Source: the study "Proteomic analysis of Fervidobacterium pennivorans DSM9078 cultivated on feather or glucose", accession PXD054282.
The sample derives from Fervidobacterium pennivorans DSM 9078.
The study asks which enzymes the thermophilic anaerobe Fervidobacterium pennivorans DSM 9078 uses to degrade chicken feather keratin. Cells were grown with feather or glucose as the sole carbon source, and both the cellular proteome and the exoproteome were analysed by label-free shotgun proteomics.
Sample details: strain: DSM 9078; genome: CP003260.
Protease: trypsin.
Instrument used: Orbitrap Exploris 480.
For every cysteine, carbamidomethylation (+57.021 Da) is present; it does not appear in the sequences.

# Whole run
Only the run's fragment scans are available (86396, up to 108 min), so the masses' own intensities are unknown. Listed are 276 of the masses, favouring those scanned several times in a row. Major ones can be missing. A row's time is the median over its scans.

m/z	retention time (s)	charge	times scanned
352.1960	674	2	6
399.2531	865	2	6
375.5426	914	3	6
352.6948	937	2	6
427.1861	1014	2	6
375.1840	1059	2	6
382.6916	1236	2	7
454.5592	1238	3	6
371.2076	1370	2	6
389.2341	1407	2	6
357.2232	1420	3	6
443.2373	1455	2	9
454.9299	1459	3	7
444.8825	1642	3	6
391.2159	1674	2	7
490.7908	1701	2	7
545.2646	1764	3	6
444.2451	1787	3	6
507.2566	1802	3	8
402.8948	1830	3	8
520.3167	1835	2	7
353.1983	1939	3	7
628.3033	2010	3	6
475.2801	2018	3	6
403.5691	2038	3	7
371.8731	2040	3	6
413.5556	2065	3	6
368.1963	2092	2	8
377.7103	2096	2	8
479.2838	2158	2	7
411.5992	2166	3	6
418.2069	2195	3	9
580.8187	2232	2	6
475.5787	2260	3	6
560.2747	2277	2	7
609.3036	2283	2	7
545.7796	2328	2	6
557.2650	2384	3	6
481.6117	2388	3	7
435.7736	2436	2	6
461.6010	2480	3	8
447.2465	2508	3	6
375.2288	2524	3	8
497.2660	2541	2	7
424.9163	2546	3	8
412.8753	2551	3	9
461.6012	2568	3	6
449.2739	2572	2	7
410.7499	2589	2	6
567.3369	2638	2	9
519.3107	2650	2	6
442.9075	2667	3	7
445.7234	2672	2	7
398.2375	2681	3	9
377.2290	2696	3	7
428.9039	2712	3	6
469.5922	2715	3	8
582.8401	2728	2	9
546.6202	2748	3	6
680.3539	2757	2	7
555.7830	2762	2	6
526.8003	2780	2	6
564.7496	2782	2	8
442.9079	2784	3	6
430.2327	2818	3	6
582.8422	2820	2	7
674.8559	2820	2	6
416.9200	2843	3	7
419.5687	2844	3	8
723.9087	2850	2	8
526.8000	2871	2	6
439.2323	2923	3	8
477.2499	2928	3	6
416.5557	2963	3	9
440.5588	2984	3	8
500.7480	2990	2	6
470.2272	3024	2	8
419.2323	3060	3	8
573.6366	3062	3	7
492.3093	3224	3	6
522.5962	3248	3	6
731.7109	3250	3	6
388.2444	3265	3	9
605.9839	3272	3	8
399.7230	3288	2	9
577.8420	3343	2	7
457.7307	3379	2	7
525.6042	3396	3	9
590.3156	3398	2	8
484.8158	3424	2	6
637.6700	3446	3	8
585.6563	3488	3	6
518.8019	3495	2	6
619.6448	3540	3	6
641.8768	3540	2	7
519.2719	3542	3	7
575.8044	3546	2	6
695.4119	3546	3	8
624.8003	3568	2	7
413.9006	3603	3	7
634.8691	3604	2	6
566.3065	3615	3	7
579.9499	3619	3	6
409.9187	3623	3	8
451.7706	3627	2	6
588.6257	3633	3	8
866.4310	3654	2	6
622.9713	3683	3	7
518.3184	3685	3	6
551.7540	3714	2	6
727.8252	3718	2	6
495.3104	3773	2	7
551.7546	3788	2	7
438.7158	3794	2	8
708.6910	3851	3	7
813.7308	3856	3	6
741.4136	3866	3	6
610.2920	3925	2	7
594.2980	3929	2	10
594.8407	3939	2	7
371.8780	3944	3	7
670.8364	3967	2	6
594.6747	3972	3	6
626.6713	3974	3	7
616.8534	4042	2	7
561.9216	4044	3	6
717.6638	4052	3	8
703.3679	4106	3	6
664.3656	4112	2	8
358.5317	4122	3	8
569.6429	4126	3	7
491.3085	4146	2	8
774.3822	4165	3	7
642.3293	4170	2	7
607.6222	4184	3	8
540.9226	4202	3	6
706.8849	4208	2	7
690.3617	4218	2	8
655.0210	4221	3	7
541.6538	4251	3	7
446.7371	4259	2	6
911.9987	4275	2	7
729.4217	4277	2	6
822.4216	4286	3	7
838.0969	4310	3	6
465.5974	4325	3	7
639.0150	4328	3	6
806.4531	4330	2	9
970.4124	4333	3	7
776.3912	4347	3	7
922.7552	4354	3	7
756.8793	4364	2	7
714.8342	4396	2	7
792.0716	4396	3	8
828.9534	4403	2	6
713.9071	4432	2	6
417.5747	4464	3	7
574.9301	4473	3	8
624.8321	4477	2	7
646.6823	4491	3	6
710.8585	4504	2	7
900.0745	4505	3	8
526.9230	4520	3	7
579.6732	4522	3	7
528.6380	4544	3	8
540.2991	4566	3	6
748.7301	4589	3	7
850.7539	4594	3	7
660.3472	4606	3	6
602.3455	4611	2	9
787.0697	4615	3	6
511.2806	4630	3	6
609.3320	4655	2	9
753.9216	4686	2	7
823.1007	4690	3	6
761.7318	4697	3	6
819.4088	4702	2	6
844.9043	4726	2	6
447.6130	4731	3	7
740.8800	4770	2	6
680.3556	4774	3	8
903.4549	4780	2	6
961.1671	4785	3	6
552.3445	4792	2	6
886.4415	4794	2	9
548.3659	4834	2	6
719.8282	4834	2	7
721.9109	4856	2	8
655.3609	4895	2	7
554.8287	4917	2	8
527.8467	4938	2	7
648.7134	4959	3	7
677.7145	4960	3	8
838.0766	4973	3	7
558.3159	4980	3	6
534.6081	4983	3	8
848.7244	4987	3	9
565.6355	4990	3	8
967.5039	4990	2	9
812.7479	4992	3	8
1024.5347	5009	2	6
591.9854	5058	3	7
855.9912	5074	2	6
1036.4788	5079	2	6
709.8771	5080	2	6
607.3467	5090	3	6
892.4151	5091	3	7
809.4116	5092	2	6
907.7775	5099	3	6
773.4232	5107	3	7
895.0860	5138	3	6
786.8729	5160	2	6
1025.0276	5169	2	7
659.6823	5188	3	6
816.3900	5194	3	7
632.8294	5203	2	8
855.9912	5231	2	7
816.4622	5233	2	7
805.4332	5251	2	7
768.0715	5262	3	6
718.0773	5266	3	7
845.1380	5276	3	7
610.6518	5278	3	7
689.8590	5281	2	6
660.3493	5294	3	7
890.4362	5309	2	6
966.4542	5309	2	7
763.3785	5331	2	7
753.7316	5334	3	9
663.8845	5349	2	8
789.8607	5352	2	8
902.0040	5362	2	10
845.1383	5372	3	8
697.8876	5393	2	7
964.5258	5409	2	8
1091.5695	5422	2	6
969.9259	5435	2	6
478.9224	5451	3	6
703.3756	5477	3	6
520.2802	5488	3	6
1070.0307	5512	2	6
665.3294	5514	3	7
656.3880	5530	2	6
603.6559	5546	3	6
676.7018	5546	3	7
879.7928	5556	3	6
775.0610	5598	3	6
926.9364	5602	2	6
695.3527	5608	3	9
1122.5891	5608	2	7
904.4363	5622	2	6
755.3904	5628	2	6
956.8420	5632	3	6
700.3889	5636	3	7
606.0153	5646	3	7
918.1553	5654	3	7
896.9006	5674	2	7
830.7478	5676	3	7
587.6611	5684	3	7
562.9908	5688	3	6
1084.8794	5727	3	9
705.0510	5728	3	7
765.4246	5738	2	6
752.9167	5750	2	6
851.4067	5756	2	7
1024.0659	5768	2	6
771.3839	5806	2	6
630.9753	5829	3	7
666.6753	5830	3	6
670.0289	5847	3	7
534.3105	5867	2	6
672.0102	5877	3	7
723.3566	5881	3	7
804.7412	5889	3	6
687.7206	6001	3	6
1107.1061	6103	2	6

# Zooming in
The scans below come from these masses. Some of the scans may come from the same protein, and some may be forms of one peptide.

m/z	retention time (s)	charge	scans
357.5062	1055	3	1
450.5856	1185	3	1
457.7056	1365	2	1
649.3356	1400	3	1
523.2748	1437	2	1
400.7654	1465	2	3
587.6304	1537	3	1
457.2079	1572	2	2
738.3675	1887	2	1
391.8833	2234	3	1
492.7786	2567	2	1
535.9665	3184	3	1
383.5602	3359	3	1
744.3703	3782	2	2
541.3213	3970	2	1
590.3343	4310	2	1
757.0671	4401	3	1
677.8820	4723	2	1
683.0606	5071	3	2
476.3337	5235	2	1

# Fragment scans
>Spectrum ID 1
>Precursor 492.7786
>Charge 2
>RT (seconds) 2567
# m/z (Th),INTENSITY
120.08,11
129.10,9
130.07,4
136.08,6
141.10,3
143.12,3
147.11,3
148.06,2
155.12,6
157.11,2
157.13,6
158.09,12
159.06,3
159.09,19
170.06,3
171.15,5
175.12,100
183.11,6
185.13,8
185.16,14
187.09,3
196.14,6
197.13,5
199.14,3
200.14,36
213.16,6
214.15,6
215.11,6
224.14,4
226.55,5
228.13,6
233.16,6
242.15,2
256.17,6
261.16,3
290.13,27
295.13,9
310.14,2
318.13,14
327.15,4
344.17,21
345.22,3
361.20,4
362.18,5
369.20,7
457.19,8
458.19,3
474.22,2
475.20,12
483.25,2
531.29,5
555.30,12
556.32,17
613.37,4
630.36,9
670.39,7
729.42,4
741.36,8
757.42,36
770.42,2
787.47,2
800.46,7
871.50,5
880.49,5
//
Labelled peaks: {"157.11": "y1-H2O+", "158.09": "y1-NH3+", "175.12": "y1+", "200.14": "a2+", "228.13": "b2+", "613.37": "y5+", "670.39": "y6+", "757.42": "y7+"}
Proposed peptide: NISGPILDR (50%)
Probably mixed in: IAAVVADVAR (2+), giving b2+ 185.13, b3+ 256.17, y3+ 345.22, y5+ 531.29, y6+ 630.36, y7+ 729.42, y8+ 800.46, y9+ 871.50

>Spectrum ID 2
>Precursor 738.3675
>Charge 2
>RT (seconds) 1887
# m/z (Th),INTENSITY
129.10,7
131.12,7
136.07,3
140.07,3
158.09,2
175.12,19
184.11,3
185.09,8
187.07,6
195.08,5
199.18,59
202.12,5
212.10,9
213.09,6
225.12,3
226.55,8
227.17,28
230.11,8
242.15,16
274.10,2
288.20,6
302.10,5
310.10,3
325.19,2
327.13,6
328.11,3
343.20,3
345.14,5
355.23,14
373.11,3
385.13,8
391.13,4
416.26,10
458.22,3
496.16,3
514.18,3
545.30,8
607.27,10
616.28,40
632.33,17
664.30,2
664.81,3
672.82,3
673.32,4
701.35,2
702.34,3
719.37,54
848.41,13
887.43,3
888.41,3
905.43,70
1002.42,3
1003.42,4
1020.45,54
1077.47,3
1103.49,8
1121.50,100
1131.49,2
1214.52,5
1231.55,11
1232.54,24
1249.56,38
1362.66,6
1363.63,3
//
Labelled peaks: {"158.09": "y1-NH3+", "175.12": "y1+", "187.07": "GE internal", "199.18": "a2+", "202.12": "QT-CO internal", "212.10": "QT-H2O internal", "227.17": "b2+", "230.11": "QT internal", "242.15": "LQ internal", "274.10": "TDG internal", "288.20": "y2+", "302.10": "DGE internal", "325.19": "LQT-H2O internal", "327.13": "QTD-H2O internal", "343.20": "LQT internal", "345.14": "QTD internal", "355.23": "b3+", "416.26": "y3+", "458.22": "LQTD internal", "545.30": "y4+", "616.28": "y11-H2O++", "632.33": "y5+", "672.82": "y12-H2O++", "673.32": "y12-NH3++", "701.35": "y6-H2O+", "702.34": "y6-NH3+", "719.37": "y6+", "848.41": "y7+", "905.43": "y8+", "1020.45": "y9+", "1103.49": "y10-H2O+", "1121.50": "y10+", "1231.55": "y11-H2O+", "1232.54": "y11-NH3+", "1249.56": "y11+"}
Proposed peptide: ILQTDGESSEQIR (99%)

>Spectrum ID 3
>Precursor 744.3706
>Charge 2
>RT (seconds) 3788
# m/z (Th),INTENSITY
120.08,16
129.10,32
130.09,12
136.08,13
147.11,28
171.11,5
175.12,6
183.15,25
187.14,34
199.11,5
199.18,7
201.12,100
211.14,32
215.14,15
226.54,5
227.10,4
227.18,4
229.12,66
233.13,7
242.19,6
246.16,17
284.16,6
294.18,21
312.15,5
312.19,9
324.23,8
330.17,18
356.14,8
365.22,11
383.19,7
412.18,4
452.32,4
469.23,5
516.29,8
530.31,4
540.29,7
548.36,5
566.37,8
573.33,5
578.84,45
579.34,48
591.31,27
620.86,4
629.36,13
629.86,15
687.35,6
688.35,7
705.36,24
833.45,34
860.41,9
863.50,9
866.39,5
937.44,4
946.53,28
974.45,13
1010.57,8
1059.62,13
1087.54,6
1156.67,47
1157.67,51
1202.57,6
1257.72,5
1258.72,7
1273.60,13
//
Labelled peaks: {"175.12": "y1+", "187.14": "a2+", "215.14": "b2+", "246.16": "y2+", "383.19": "b4-H2O+", "573.33": "y5+", "860.41": "y8+", "974.45": "y9+", "1087.54": "y10+", "1202.57": "y11+", "1273.60": "y12+"}
Proposed peptide: TIADLNGDDIVDAR (90%)

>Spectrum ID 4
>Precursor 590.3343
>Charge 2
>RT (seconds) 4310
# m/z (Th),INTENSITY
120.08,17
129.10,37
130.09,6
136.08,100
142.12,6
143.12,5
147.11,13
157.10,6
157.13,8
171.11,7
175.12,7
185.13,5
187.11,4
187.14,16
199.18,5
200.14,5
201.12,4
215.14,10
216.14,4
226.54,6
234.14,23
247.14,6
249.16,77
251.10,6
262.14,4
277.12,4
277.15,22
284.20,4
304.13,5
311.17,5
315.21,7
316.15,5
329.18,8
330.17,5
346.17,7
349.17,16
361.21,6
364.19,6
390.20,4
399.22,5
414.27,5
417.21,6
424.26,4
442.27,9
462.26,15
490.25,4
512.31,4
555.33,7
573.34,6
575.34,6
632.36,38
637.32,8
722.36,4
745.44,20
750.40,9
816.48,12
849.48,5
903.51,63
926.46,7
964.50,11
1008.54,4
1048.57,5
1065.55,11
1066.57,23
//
Labelled peaks: {"129.10": "y1-H2O+", "130.09": "y1-NH3+", "136.08": "imm. Y", "143.12": "IG-CO internal", "147.11": "y1+", "157.13": "AI-CO internal", "171.11": "IG internal", "185.13": "AI internal", "216.14": "y2-H2O+", "234.14": "y2+", "249.16": "a2+", "251.10": "YS internal", "277.15": "b2+", "284.20": "IGL internal", "316.15": "LDS internal", "329.18": "SAIG internal", "346.17": "b3-H2O+", "349.17": "y3+", "364.19": "b3+", "399.22": "GLLD internal", "417.21": "b4-H2O+", "462.26": "y4+", "575.34": "y5+", "632.36": "y6+", "745.44": "y7+", "816.48": "y8+", "903.51": "y9+", "1048.57": "y10-H2O+", "1066.57": "y10+"}
Proposed peptide: IYSAIGLLDSK (99%)
Probably mixed in: ITDVLFEVDK (2+), giving b2+ 215.14, y2+ 262.14, b3+ 330.17, y3+ 361.21, y4+ 490.25, y5+ 637.32, y6+ 750.40, y8+ 964.50, y9+ 1065.55

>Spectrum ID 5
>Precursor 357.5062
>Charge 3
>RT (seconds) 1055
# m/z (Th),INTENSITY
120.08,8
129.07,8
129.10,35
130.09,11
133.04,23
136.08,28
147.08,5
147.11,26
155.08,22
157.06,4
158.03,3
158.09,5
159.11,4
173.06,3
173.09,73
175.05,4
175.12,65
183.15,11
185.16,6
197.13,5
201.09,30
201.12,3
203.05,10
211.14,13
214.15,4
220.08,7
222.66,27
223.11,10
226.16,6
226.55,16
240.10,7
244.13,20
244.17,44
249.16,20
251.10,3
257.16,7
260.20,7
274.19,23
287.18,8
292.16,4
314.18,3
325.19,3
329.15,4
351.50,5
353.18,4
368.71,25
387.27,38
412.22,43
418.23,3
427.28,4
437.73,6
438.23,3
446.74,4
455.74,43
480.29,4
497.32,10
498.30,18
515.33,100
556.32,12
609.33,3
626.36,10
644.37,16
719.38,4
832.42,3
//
Labelled peaks: {"133.04": "a1+", "136.08": "imm. Y", "158.09": "y1-NH3+", "175.12": "y1+", "220.08": "a2+", "222.66": "y3++", "287.18": "y4++", "351.50": "precursor-H2O+++", "368.71": "y5++", "412.22": "y6++", "427.28": "y3-NH3+", "446.74": "y7-H2O++", "455.74": "y7++", "556.32": "y4-NH3+", "719.38": "y5-NH3+"}
Proposed peptide: CSSYEIRR (99%)

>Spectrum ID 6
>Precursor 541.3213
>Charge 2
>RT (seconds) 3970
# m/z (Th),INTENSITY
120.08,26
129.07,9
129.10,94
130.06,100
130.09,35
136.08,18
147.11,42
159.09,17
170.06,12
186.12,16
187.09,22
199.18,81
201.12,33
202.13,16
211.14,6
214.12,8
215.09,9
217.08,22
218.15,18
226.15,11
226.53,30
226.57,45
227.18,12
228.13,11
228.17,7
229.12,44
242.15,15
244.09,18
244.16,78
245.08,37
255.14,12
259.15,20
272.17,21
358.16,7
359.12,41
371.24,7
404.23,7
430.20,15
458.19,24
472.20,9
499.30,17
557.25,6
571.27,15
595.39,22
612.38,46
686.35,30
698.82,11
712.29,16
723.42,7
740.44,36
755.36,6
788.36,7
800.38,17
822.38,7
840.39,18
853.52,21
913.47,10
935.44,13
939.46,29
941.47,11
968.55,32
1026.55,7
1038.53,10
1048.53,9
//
Labelled peaks: {"201.12": "a2+", "229.12": "b2+", "255.14": "y2-NH3+", "272.17": "y2+", "371.24": "y3+", "499.30": "y4+", "612.38": "y5+", "723.42": "y6-NH3+", "740.44": "y6+", "853.52": "y7+", "968.55": "y8+"}
Proposed peptide: IDIQIQVPR (99%)

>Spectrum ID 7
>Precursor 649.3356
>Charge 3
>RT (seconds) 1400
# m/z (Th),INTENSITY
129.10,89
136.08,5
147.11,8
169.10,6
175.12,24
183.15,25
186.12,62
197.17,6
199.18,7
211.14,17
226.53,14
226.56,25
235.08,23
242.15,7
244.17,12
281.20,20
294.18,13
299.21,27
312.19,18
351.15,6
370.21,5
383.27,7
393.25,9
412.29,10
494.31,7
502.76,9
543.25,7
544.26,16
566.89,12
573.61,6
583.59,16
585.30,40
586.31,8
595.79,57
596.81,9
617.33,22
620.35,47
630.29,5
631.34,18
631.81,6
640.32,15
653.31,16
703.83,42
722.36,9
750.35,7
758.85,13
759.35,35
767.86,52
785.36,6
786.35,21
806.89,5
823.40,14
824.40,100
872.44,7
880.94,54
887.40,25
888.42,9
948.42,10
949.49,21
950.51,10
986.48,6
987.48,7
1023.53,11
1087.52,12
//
Labelled peaks: {"169.10": "b2-NH3+", "175.12": "y1+", "186.12": "b2+", "242.15": "LQ internal", "281.20": "b3-H2O+", "299.21": "b3+", "412.29": "b4+", "502.76": "y8++", "595.79": "y10++", "653.31": "y11++", "703.83": "y12++", "758.85": "y13-H2O++", "759.35": "y13-NH3++", "767.86": "y13++", "824.40": "y14++", "880.94": "y15++", "987.48": "y8-NH3+"}
Proposed peptide: GKILQTDGESSEQIRER (99%)

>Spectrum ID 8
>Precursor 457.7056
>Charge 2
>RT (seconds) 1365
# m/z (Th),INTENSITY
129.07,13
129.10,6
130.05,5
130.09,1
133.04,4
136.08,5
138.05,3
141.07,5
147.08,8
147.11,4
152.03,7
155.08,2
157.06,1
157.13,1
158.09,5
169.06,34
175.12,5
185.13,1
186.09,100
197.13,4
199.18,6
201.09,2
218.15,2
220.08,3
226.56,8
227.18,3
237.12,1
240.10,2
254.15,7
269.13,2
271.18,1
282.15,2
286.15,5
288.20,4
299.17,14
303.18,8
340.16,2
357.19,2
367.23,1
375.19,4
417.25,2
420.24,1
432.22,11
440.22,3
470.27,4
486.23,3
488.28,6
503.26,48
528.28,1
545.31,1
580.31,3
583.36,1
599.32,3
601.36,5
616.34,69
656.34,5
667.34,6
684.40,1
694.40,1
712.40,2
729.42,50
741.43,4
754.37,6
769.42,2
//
Labelled peaks: {"133.04": "a1+", "136.08": "imm. Y", "158.09": "y1-NH3+", "175.12": "y1+", "220.08": "a2+", "271.18": "y2-NH3+", "282.15": "y4-NH3++", "288.20": "y2+", "417.25": "y3+", "580.31": "y4+", "667.34": "y5+", "754.37": "y6+"}
Proposed peptide: CSSYEIR (90%)

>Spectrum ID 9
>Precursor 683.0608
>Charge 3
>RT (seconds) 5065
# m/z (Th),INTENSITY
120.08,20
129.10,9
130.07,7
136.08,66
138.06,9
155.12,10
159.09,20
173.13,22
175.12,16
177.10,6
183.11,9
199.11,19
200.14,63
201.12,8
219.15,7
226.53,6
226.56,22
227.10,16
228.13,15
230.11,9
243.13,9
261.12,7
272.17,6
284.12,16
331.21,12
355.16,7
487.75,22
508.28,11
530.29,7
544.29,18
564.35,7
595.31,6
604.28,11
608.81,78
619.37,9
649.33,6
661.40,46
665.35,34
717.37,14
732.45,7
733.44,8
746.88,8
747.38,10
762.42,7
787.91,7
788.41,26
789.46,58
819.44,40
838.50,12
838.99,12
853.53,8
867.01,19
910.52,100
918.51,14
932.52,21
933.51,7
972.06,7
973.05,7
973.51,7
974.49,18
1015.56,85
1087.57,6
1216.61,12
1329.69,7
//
Labelled peaks: {"175.12": "y1+", "200.14": "a2+", "228.13": "b2+", "272.17": "y2+", "355.16": "b4-NH3+", "619.37": "y10++", "733.44": "y12++", "838.50": "y14++", "853.53": "y7+", "867.01": "y15++", "910.52": "y16++"}
Proposed peptide: NISGPILDRIDIQIQVPR (90%)

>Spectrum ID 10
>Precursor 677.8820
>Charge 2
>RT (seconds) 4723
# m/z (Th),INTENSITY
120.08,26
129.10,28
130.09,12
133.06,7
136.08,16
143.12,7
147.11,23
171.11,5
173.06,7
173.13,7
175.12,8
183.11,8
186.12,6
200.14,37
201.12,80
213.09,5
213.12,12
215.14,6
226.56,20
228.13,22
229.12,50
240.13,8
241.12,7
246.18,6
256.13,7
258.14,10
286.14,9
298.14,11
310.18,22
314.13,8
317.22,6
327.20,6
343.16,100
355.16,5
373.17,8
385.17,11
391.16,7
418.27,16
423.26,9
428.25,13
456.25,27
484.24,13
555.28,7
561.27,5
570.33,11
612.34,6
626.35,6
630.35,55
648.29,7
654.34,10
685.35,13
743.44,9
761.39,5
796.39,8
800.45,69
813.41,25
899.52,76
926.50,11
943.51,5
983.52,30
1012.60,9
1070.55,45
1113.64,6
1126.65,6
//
Labelled peaks: {"129.10": "y1-H2O+", "130.09": "y1-NH3+", "143.12": "GL-CO internal", "147.11": "y1+", "171.11": "GL internal", "200.14": "IN-CO internal", "201.12": "a2+", "213.09": "PD internal", "228.13": "IN internal", "229.12": "b2+", "246.18": "y2+", "314.13": "PDT internal", "317.22": "y3+", "327.20": "NIV internal", "343.16": "b3+", "385.17": "PDTA internal", "418.27": "y4+", "428.25": "a4+", "456.25": "b4+", "484.24": "PDTAV internal", "612.34": "b6+", "630.35": "y6+", "743.44": "y7+", "800.45": "y8+", "899.52": "y9+", "1012.60": "y10+", "1126.65": "y11+"}
Proposed peptide: DINIVGLPDTAVK (99%)
Probably mixed in: GDISGIQDFIYK (2+), giving b2+ 173.06, b3+ 286.14, y2+ 310.18, b4+ 373.17, y3+ 423.26, y4+ 570.33, y5+ 685.35, y6+ 813.41, y7+ 926.50, y8+ 983.52, y9+ 1070.55

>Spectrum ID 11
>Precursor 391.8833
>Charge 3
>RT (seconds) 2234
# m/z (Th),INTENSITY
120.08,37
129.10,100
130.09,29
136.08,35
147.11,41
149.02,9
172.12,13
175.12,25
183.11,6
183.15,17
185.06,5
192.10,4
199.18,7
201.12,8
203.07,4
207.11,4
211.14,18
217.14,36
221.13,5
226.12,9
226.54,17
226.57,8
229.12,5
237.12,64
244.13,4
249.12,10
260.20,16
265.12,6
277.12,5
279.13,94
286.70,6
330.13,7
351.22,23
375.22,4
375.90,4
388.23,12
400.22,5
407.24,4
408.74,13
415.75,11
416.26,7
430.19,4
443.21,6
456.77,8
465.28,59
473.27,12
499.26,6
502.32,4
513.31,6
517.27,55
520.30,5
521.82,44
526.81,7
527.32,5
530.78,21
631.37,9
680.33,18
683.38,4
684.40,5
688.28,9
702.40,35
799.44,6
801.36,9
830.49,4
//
Labelled peaks: {"129.10": "y1-H2O+", "130.09": "y1-NH3+", "147.11": "y1+", "201.12": "a2+", "229.12": "b2+", "260.20": "y2+", "407.24": "y7-NH3++", "415.75": "y7++", "473.27": "y8++", "502.32": "y4+", "530.78": "y9++", "631.37": "y5+", "702.40": "y6+", "801.36": "b7+", "830.49": "y7+"}
Proposed peptide: LDDKAEEILK (99%)

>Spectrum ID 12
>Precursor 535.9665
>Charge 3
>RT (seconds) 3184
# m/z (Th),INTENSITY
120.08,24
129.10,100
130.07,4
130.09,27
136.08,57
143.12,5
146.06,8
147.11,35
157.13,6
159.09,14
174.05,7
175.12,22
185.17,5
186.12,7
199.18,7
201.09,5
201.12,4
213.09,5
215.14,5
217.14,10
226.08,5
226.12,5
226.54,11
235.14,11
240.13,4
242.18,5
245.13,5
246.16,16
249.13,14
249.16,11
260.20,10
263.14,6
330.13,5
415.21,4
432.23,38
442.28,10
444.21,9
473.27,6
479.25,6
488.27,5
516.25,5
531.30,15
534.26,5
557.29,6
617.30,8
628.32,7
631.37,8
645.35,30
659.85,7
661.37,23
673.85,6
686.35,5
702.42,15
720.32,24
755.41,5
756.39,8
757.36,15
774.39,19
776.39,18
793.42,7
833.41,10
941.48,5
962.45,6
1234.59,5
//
Against scan 11, the neutral mass is about 432.25 Da heavier. Shared peaks include scan 11's y1+, y2+, y5+ and y8++. Moved by the same mass: scan 11's b2+ to 661.37 (b5+ here).
Labelled peaks: {"129.10": "y1-H2O+", "130.09": "y1-NH3+", "136.08": "imm. Y", "147.11": "y1+", "242.18": "y2-H2O+", "249.16": "a2+", "260.20": "y2+", "330.13": "AEE internal", "444.21": "DKAE internal", "473.27": "y8++", "488.27": "b8++", "617.30": "b10++", "631.37": "y5+", "661.37": "b5+", "673.85": "b11++", "776.39": "b6+"}
Proposed peptide: YIRLDDKAEEILK (99%)

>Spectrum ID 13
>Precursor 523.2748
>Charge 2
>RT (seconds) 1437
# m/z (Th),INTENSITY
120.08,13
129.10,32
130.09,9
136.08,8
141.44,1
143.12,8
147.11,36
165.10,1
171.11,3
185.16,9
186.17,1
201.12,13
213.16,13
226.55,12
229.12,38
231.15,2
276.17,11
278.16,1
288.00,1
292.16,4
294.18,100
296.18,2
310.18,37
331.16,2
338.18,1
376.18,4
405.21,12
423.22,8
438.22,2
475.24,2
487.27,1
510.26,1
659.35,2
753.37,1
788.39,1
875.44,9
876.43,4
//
Labelled peaks: {"136.08": "imm. Y", "143.12": "a2+", "171.11": "b2+", "338.18": "y2+", "438.22": "y7++", "475.24": "y3+", "659.35": "y5+", "788.39": "y6+", "875.44": "y7+"}
Proposed peptide: AVSEALHYR (70%)

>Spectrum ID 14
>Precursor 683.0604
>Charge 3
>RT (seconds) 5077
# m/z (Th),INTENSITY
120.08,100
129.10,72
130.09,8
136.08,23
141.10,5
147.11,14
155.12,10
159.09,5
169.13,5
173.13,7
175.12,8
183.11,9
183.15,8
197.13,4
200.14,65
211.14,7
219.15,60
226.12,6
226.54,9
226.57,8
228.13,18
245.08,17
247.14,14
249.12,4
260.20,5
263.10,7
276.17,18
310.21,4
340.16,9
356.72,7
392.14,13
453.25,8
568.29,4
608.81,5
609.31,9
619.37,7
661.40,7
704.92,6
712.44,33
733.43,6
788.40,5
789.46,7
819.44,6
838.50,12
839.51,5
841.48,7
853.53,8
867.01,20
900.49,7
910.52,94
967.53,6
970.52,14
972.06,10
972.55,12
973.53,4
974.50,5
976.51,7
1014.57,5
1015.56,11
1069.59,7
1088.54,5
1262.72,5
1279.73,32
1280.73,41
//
Same precursor as scan 9 and at about the same time. The peaks in common include scan 9's b2+, y1+, y7+, y10++, y12++, y14++, y15++ and y16++.
Labelled peaks: {"175.12": "y1+", "200.14": "a2+", "228.13": "b2+", "619.37": "y10++", "733.43": "y12++", "838.50": "y14++", "853.53": "y7+", "867.01": "y15++", "910.52": "y16++"}
Proposed peptide: NISGPILDRIDIQIQVPR (90%)
Probably mixed in: VFDEFKPLVEEPQNLIK (3+), giving y1+ 147.11, b2+ 247.14, y2+ 260.20, y6+ 712.44, y7+ 841.48, y8+ 970.52, b8+ 976.51, y9+ 1069.59, y11+ 1279.73

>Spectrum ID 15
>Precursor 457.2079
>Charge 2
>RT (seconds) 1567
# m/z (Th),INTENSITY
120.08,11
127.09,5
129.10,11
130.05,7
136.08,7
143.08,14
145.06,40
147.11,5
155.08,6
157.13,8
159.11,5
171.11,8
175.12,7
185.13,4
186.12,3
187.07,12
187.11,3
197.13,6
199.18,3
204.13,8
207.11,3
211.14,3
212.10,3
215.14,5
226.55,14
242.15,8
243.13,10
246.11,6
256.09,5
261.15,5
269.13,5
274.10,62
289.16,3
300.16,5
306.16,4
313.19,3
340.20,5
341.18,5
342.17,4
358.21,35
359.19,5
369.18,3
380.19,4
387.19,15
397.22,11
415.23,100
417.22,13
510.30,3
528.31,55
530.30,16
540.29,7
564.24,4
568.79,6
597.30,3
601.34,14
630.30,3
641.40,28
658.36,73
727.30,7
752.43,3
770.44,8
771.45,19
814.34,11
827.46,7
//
Labelled peaks: {"136.08": "imm. Y", "159.11": "a2+", "175.12": "y1+", "187.11": "b2+", "306.16": "y2+", "564.24": "y4+", "727.30": "y5+", "814.34": "y6+"}
Proposed peptide: VSYEEMR (90%)
Probably mixed in: SGELIGPGGK (2+), giving b2+ 145.06, y1+ 147.11, y2+ 204.13, y3+ 261.15, b3+ 274.10, y4+ 358.21, b4+ 387.19, y5+ 415.23, y6+ 528.31, y7+ 641.40, y8+ 770.44, y9+ 827.46

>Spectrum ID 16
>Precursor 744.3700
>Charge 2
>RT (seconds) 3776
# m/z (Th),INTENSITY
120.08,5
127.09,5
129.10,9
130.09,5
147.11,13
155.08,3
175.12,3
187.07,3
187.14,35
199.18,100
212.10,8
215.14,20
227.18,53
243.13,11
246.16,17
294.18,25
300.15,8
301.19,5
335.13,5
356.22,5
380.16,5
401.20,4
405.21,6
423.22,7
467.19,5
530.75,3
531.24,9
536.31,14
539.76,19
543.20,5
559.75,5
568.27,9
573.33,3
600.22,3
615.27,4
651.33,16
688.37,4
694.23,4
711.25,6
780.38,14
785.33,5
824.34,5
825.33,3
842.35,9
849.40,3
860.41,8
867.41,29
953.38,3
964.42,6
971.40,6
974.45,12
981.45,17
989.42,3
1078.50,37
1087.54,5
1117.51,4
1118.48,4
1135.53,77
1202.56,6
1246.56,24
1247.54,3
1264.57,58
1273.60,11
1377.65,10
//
Same precursor as scan 3 and at about the same time. The peaks in common include scan 3's y1+, y2+, y5+, y8+, y9+, y10+, y11+ and y12+.
Labelled peaks: {"175.12": "y1+", "187.14": "a2+", "215.14": "b2+", "246.16": "y2+", "401.20": "b4+", "573.33": "y5+", "860.41": "y8+", "974.45": "y9+", "1087.54": "y10+", "1202.56": "y11+", "1273.60": "y12+"}
Proposed peptide: TIADLNGDDIVDAR (99%)

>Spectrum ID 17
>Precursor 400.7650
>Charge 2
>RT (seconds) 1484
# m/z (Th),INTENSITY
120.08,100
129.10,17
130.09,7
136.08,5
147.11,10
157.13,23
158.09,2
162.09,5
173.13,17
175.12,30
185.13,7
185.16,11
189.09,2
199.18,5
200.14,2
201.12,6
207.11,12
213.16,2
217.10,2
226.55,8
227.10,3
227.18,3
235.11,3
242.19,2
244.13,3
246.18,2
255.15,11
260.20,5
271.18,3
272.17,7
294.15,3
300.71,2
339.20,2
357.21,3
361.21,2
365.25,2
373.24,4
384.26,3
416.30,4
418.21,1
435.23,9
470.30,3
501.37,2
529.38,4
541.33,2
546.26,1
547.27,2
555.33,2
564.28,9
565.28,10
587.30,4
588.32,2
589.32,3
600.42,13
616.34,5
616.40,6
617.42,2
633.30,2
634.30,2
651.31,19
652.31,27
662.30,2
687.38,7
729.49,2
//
Labelled peaks: {"129.10": "y1-H2O+", "130.09": "y1-NH3+", "147.11": "y1+", "157.13": "a2+", "185.13": "b2+", "242.19": "y2-H2O+", "260.20": "y2+", "365.25": "y6++", "501.37": "y4+", "541.33": "b5+", "616.40": "y5+", "729.49": "y6+"}
Proposed peptide: AIDKILK (90%)

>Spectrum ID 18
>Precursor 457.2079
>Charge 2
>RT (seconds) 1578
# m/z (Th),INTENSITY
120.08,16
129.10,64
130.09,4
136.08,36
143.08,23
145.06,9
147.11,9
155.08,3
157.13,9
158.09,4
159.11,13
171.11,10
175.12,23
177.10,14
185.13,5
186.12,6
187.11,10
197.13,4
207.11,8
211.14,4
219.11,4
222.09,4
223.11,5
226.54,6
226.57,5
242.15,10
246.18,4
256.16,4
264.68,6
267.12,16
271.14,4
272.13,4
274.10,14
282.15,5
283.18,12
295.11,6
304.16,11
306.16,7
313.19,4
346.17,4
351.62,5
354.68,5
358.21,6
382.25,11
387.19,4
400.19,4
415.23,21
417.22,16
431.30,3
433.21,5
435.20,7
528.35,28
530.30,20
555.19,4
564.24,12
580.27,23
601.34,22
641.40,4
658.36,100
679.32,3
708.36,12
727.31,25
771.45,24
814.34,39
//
Same precursor as scan 15 and at about the same time. Recurring here: scan 15's b2+, y1+, y2+, y4+, y5+ and y6+.
Labelled peaks: {"136.08": "imm. Y", "158.09": "y1-NH3+", "159.11": "a2+", "175.12": "y1+", "187.11": "b2+", "306.16": "y2+", "435.20": "y3+", "564.24": "y4+", "727.31": "y5+", "814.34": "y6+"}
Proposed peptide: VSYEEMR (99%)
Probably mixed in: AALGAIQNR (2+), giving b2+ 143.08, b3+ 256.16, b4+ 313.19, y3+ 417.22, y4+ 530.30, y5+ 601.34, y6+ 658.36, y7+ 771.45

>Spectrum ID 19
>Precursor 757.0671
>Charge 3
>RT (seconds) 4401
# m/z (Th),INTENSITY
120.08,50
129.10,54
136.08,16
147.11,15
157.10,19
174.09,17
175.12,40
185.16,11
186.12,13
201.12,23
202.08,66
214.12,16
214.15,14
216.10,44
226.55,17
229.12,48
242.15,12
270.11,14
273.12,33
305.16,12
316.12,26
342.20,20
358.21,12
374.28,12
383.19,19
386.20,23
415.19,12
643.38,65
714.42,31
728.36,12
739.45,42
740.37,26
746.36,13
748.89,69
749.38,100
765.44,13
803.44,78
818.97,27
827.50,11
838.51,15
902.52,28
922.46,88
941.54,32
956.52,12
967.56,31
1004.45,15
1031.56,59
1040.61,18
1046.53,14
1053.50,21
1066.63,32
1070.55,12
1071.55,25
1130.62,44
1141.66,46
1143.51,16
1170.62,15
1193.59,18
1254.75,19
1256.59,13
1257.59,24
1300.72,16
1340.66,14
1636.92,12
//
Labelled peaks: {"129.10": "y1-H2O+", "147.11": "y1+", "174.09": "a2+", "202.08": "b2+", "270.11": "PDG internal", "316.12": "b3+", "374.28": "y3+", "383.19": "PDGL internal", "415.19": "b4+", "643.38": "y6+", "714.42": "y7+", "818.97": "y16++", "827.50": "y8+", "941.54": "y9+", "1040.61": "y10+", "1141.66": "y11+", "1254.75": "y12+", "1636.92": "y16+"}
Proposed peptide: NSNVSMPDGLITVNLAPGDVKK (99%)

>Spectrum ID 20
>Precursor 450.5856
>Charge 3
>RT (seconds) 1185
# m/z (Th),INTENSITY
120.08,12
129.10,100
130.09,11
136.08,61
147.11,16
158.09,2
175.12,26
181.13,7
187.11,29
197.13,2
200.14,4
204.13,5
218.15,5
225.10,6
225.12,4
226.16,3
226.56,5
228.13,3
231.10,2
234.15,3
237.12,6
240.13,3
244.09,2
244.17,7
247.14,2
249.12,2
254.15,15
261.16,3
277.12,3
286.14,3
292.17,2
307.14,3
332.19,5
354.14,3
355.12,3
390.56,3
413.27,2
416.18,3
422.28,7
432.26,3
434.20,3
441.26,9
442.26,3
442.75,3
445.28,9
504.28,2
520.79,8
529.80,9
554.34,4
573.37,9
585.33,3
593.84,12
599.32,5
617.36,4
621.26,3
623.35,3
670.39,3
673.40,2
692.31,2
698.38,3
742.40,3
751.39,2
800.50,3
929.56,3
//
Labelled peaks: {"129.10": "y1-H2O+", "130.09": "y1-NH3+", "136.08": "imm. Y", "147.11": "y1+", "200.14": "y2-H2O+", "218.15": "y2+", "292.17": "b2+", "332.19": "y3+", "445.28": "y4+", "520.79": "y9-H2O++", "529.80": "y9++", "573.37": "y5+", "585.33": "y10-NH3++", "593.84": "y10++", "800.50": "y7+"}
Proposed peptide: YKEENIKLNAK (99%)

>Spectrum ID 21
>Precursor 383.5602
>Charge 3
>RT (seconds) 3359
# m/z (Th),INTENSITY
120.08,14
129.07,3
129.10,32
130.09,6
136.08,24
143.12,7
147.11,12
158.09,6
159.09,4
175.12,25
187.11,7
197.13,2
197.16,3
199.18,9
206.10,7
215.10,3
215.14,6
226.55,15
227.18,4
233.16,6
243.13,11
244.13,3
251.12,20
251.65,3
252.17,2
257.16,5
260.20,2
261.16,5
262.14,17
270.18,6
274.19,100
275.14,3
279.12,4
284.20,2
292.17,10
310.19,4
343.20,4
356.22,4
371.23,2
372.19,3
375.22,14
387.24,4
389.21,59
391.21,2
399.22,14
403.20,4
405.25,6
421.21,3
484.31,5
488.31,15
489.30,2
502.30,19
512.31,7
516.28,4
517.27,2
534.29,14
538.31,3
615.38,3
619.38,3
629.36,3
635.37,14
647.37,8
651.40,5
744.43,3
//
Labelled peaks: {"136.08": "imm. Y", "158.09": "y1-NH3+", "175.12": "y1+", "187.11": "DV-CO internal", "199.18": "II-CO internal", "215.10": "DV internal", "215.14": "IE-CO internal", "227.18": "II internal", "243.13": "IE internal", "251.65": "y4++", "257.16": "y2-NH3+", "274.19": "y2+", "275.14": "b2-NH3+", "292.17": "b2+", "356.22": "IEI internal", "372.19": "y3-NH3+", "387.24": "b3-H2O+", "389.21": "y3+", "405.25": "b3+", "484.31": "KIEI internal", "502.30": "y4+", "516.28": "b4-H2O+", "534.29": "b4+", "615.38": "y5+", "619.38": "a5+", "629.36": "b5-H2O+", "647.37": "b5+", "744.43": "y6+"}
Proposed peptide: YKIEIIDVR (99%)

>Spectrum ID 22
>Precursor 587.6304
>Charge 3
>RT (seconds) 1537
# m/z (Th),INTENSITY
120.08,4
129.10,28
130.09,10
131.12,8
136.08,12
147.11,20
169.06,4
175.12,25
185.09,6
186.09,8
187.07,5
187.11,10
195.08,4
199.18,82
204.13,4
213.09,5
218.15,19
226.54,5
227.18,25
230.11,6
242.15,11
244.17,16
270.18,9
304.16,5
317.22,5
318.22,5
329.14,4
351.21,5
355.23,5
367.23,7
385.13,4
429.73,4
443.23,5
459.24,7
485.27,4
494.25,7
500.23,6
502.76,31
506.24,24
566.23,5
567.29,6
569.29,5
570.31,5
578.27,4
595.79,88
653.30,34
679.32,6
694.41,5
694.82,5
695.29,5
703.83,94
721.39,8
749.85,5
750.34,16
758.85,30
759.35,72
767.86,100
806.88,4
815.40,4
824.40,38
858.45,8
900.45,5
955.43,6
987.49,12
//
Relative to scan 7, the neutral mass is about 185.12 Da lighter. The peaks in common include scan 7's y1+, y8++, y10++, y11++, y12++, y13++ and y14++. Shifted by that mass: that scan's b4+ to 227.18 (b2+ here).
Labelled peaks: {"169.06": "GE-H2O internal", "175.12": "y1+", "187.07": "GE internal", "199.18": "a2+", "227.18": "b2+", "230.11": "QT internal", "242.15": "LQ internal", "304.16": "y2+", "351.21": "y5++", "355.23": "b3+", "443.23": "y3-NH3+", "459.24": "y7++", "502.76": "y8++", "595.79": "y10++", "653.30": "y11++", "694.82": "y12-H2O++", "703.83": "y12++", "758.85": "y13-H2O++", "759.35": "y13-NH3++", "767.86": "y13++", "815.40": "y14-H2O++", "824.40": "y14++", "900.45": "y7-NH3+", "987.49": "y8-NH3+"}
Proposed peptide: ILQTDGESSEQIRER (99%)

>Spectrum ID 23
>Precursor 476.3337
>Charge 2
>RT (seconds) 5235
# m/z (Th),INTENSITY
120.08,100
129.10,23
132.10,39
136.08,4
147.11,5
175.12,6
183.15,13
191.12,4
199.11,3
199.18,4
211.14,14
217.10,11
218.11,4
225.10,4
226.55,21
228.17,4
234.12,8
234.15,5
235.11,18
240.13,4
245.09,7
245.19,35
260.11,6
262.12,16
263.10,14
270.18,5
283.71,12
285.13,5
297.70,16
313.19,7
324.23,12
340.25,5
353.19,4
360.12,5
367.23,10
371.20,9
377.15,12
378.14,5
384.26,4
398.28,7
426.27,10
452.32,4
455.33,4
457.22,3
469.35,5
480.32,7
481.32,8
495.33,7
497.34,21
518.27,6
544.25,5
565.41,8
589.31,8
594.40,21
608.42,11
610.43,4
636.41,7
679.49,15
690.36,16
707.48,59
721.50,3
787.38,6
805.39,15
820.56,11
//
Labelled peaks: {"132.10": "y1+", "211.14": "b2-NH3+", "228.17": "b2+", "245.19": "y2+", "270.18": "GVL internal", "297.70": "b6++", "324.23": "LPI internal", "367.23": "b4-NH3+", "384.26": "b4+", "398.28": "KGVL internal", "455.33": "y4+", "469.35": "a5+", "480.32": "b5-NH3+", "497.34": "b5+", "594.40": "b6+", "679.49": "a7+", "707.48": "b7+", "820.56": "b8+"}
Proposed peptide: VKGVLPILL (98%)

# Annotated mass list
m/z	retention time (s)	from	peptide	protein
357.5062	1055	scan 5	CSSYEIRR	Mg chelatase-related protein (H9UBT6)
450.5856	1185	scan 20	YKEENIKLNAK	Mg chelatase-related protein (H9UBT6)
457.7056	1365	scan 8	CSSYEIR	Mg chelatase-related protein (H9UBT6)
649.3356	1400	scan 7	GKILQTDGESSEQIRER	Mg chelatase-related protein (H9UBT6)
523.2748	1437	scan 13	AVSEALHYR (uncertain)	Mg chelatase-related protein (H9UBT6), if the peptide is right
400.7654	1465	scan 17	AIDKILK	Mg chelatase-related protein (H9UBT6)
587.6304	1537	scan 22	ILQTDGESSEQIRER	Mg chelatase-related protein (H9UBT6)
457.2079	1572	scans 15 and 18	VSYEEMR	Mg chelatase-related protein (H9UBT6)
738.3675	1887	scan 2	ILQTDGESSEQIR	Mg chelatase-related protein (H9UBT6)
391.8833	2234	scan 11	LDDKAEEILK	Mg chelatase-related protein (H9UBT6)
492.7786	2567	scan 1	NISGPILDR (only a guess)	Mg chelatase-related protein (H9UBT6), if the peptide is right
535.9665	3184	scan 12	YIRLDDKAEEILK	Mg chelatase-related protein (H9UBT6)
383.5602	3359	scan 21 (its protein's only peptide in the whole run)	YKIEIIDVR	Positive regulator of sigma E activity (H9U9M5) (rests on one peptide)
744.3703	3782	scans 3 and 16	TIADLNGDDIVDAR	Mg chelatase-related protein (H9UBT6)
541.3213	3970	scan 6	IDIQIQVPR	Mg chelatase-related protein (H9UBT6)
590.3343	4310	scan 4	IYSAIGLLDSK	Mg chelatase-related protein (H9UBT6)
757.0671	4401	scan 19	NSNVSMPDGLITVNLAPGDVKK	Mg chelatase-related protein (H9UBT6)
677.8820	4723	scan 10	DINIVGLPDTAVK	Mg chelatase-related protein (H9UBT6)
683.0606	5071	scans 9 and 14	NISGPILDRIDIQIQVPR	Mg chelatase-related protein (H9UBT6)
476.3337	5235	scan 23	VKGVLPILL	Mg chelatase-related protein (H9UBT6)

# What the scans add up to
- Scans 2, 3, 4, 5, 6, 7, 8, 9, 10, 11, 12, 14, 15, 16, 17, 18, 19, 20, 22 and 23: 17 peptides of Mg chelatase-related protein (Ferpe_0865, H9UBT6). These scans cover residues 32-44, 56-77, 117-125, 246-256, 358-365, 369-410, 422-432, 441-453, 465-471 and 475-488 of its 507 residues. Scans 1 and 13 may belong here too.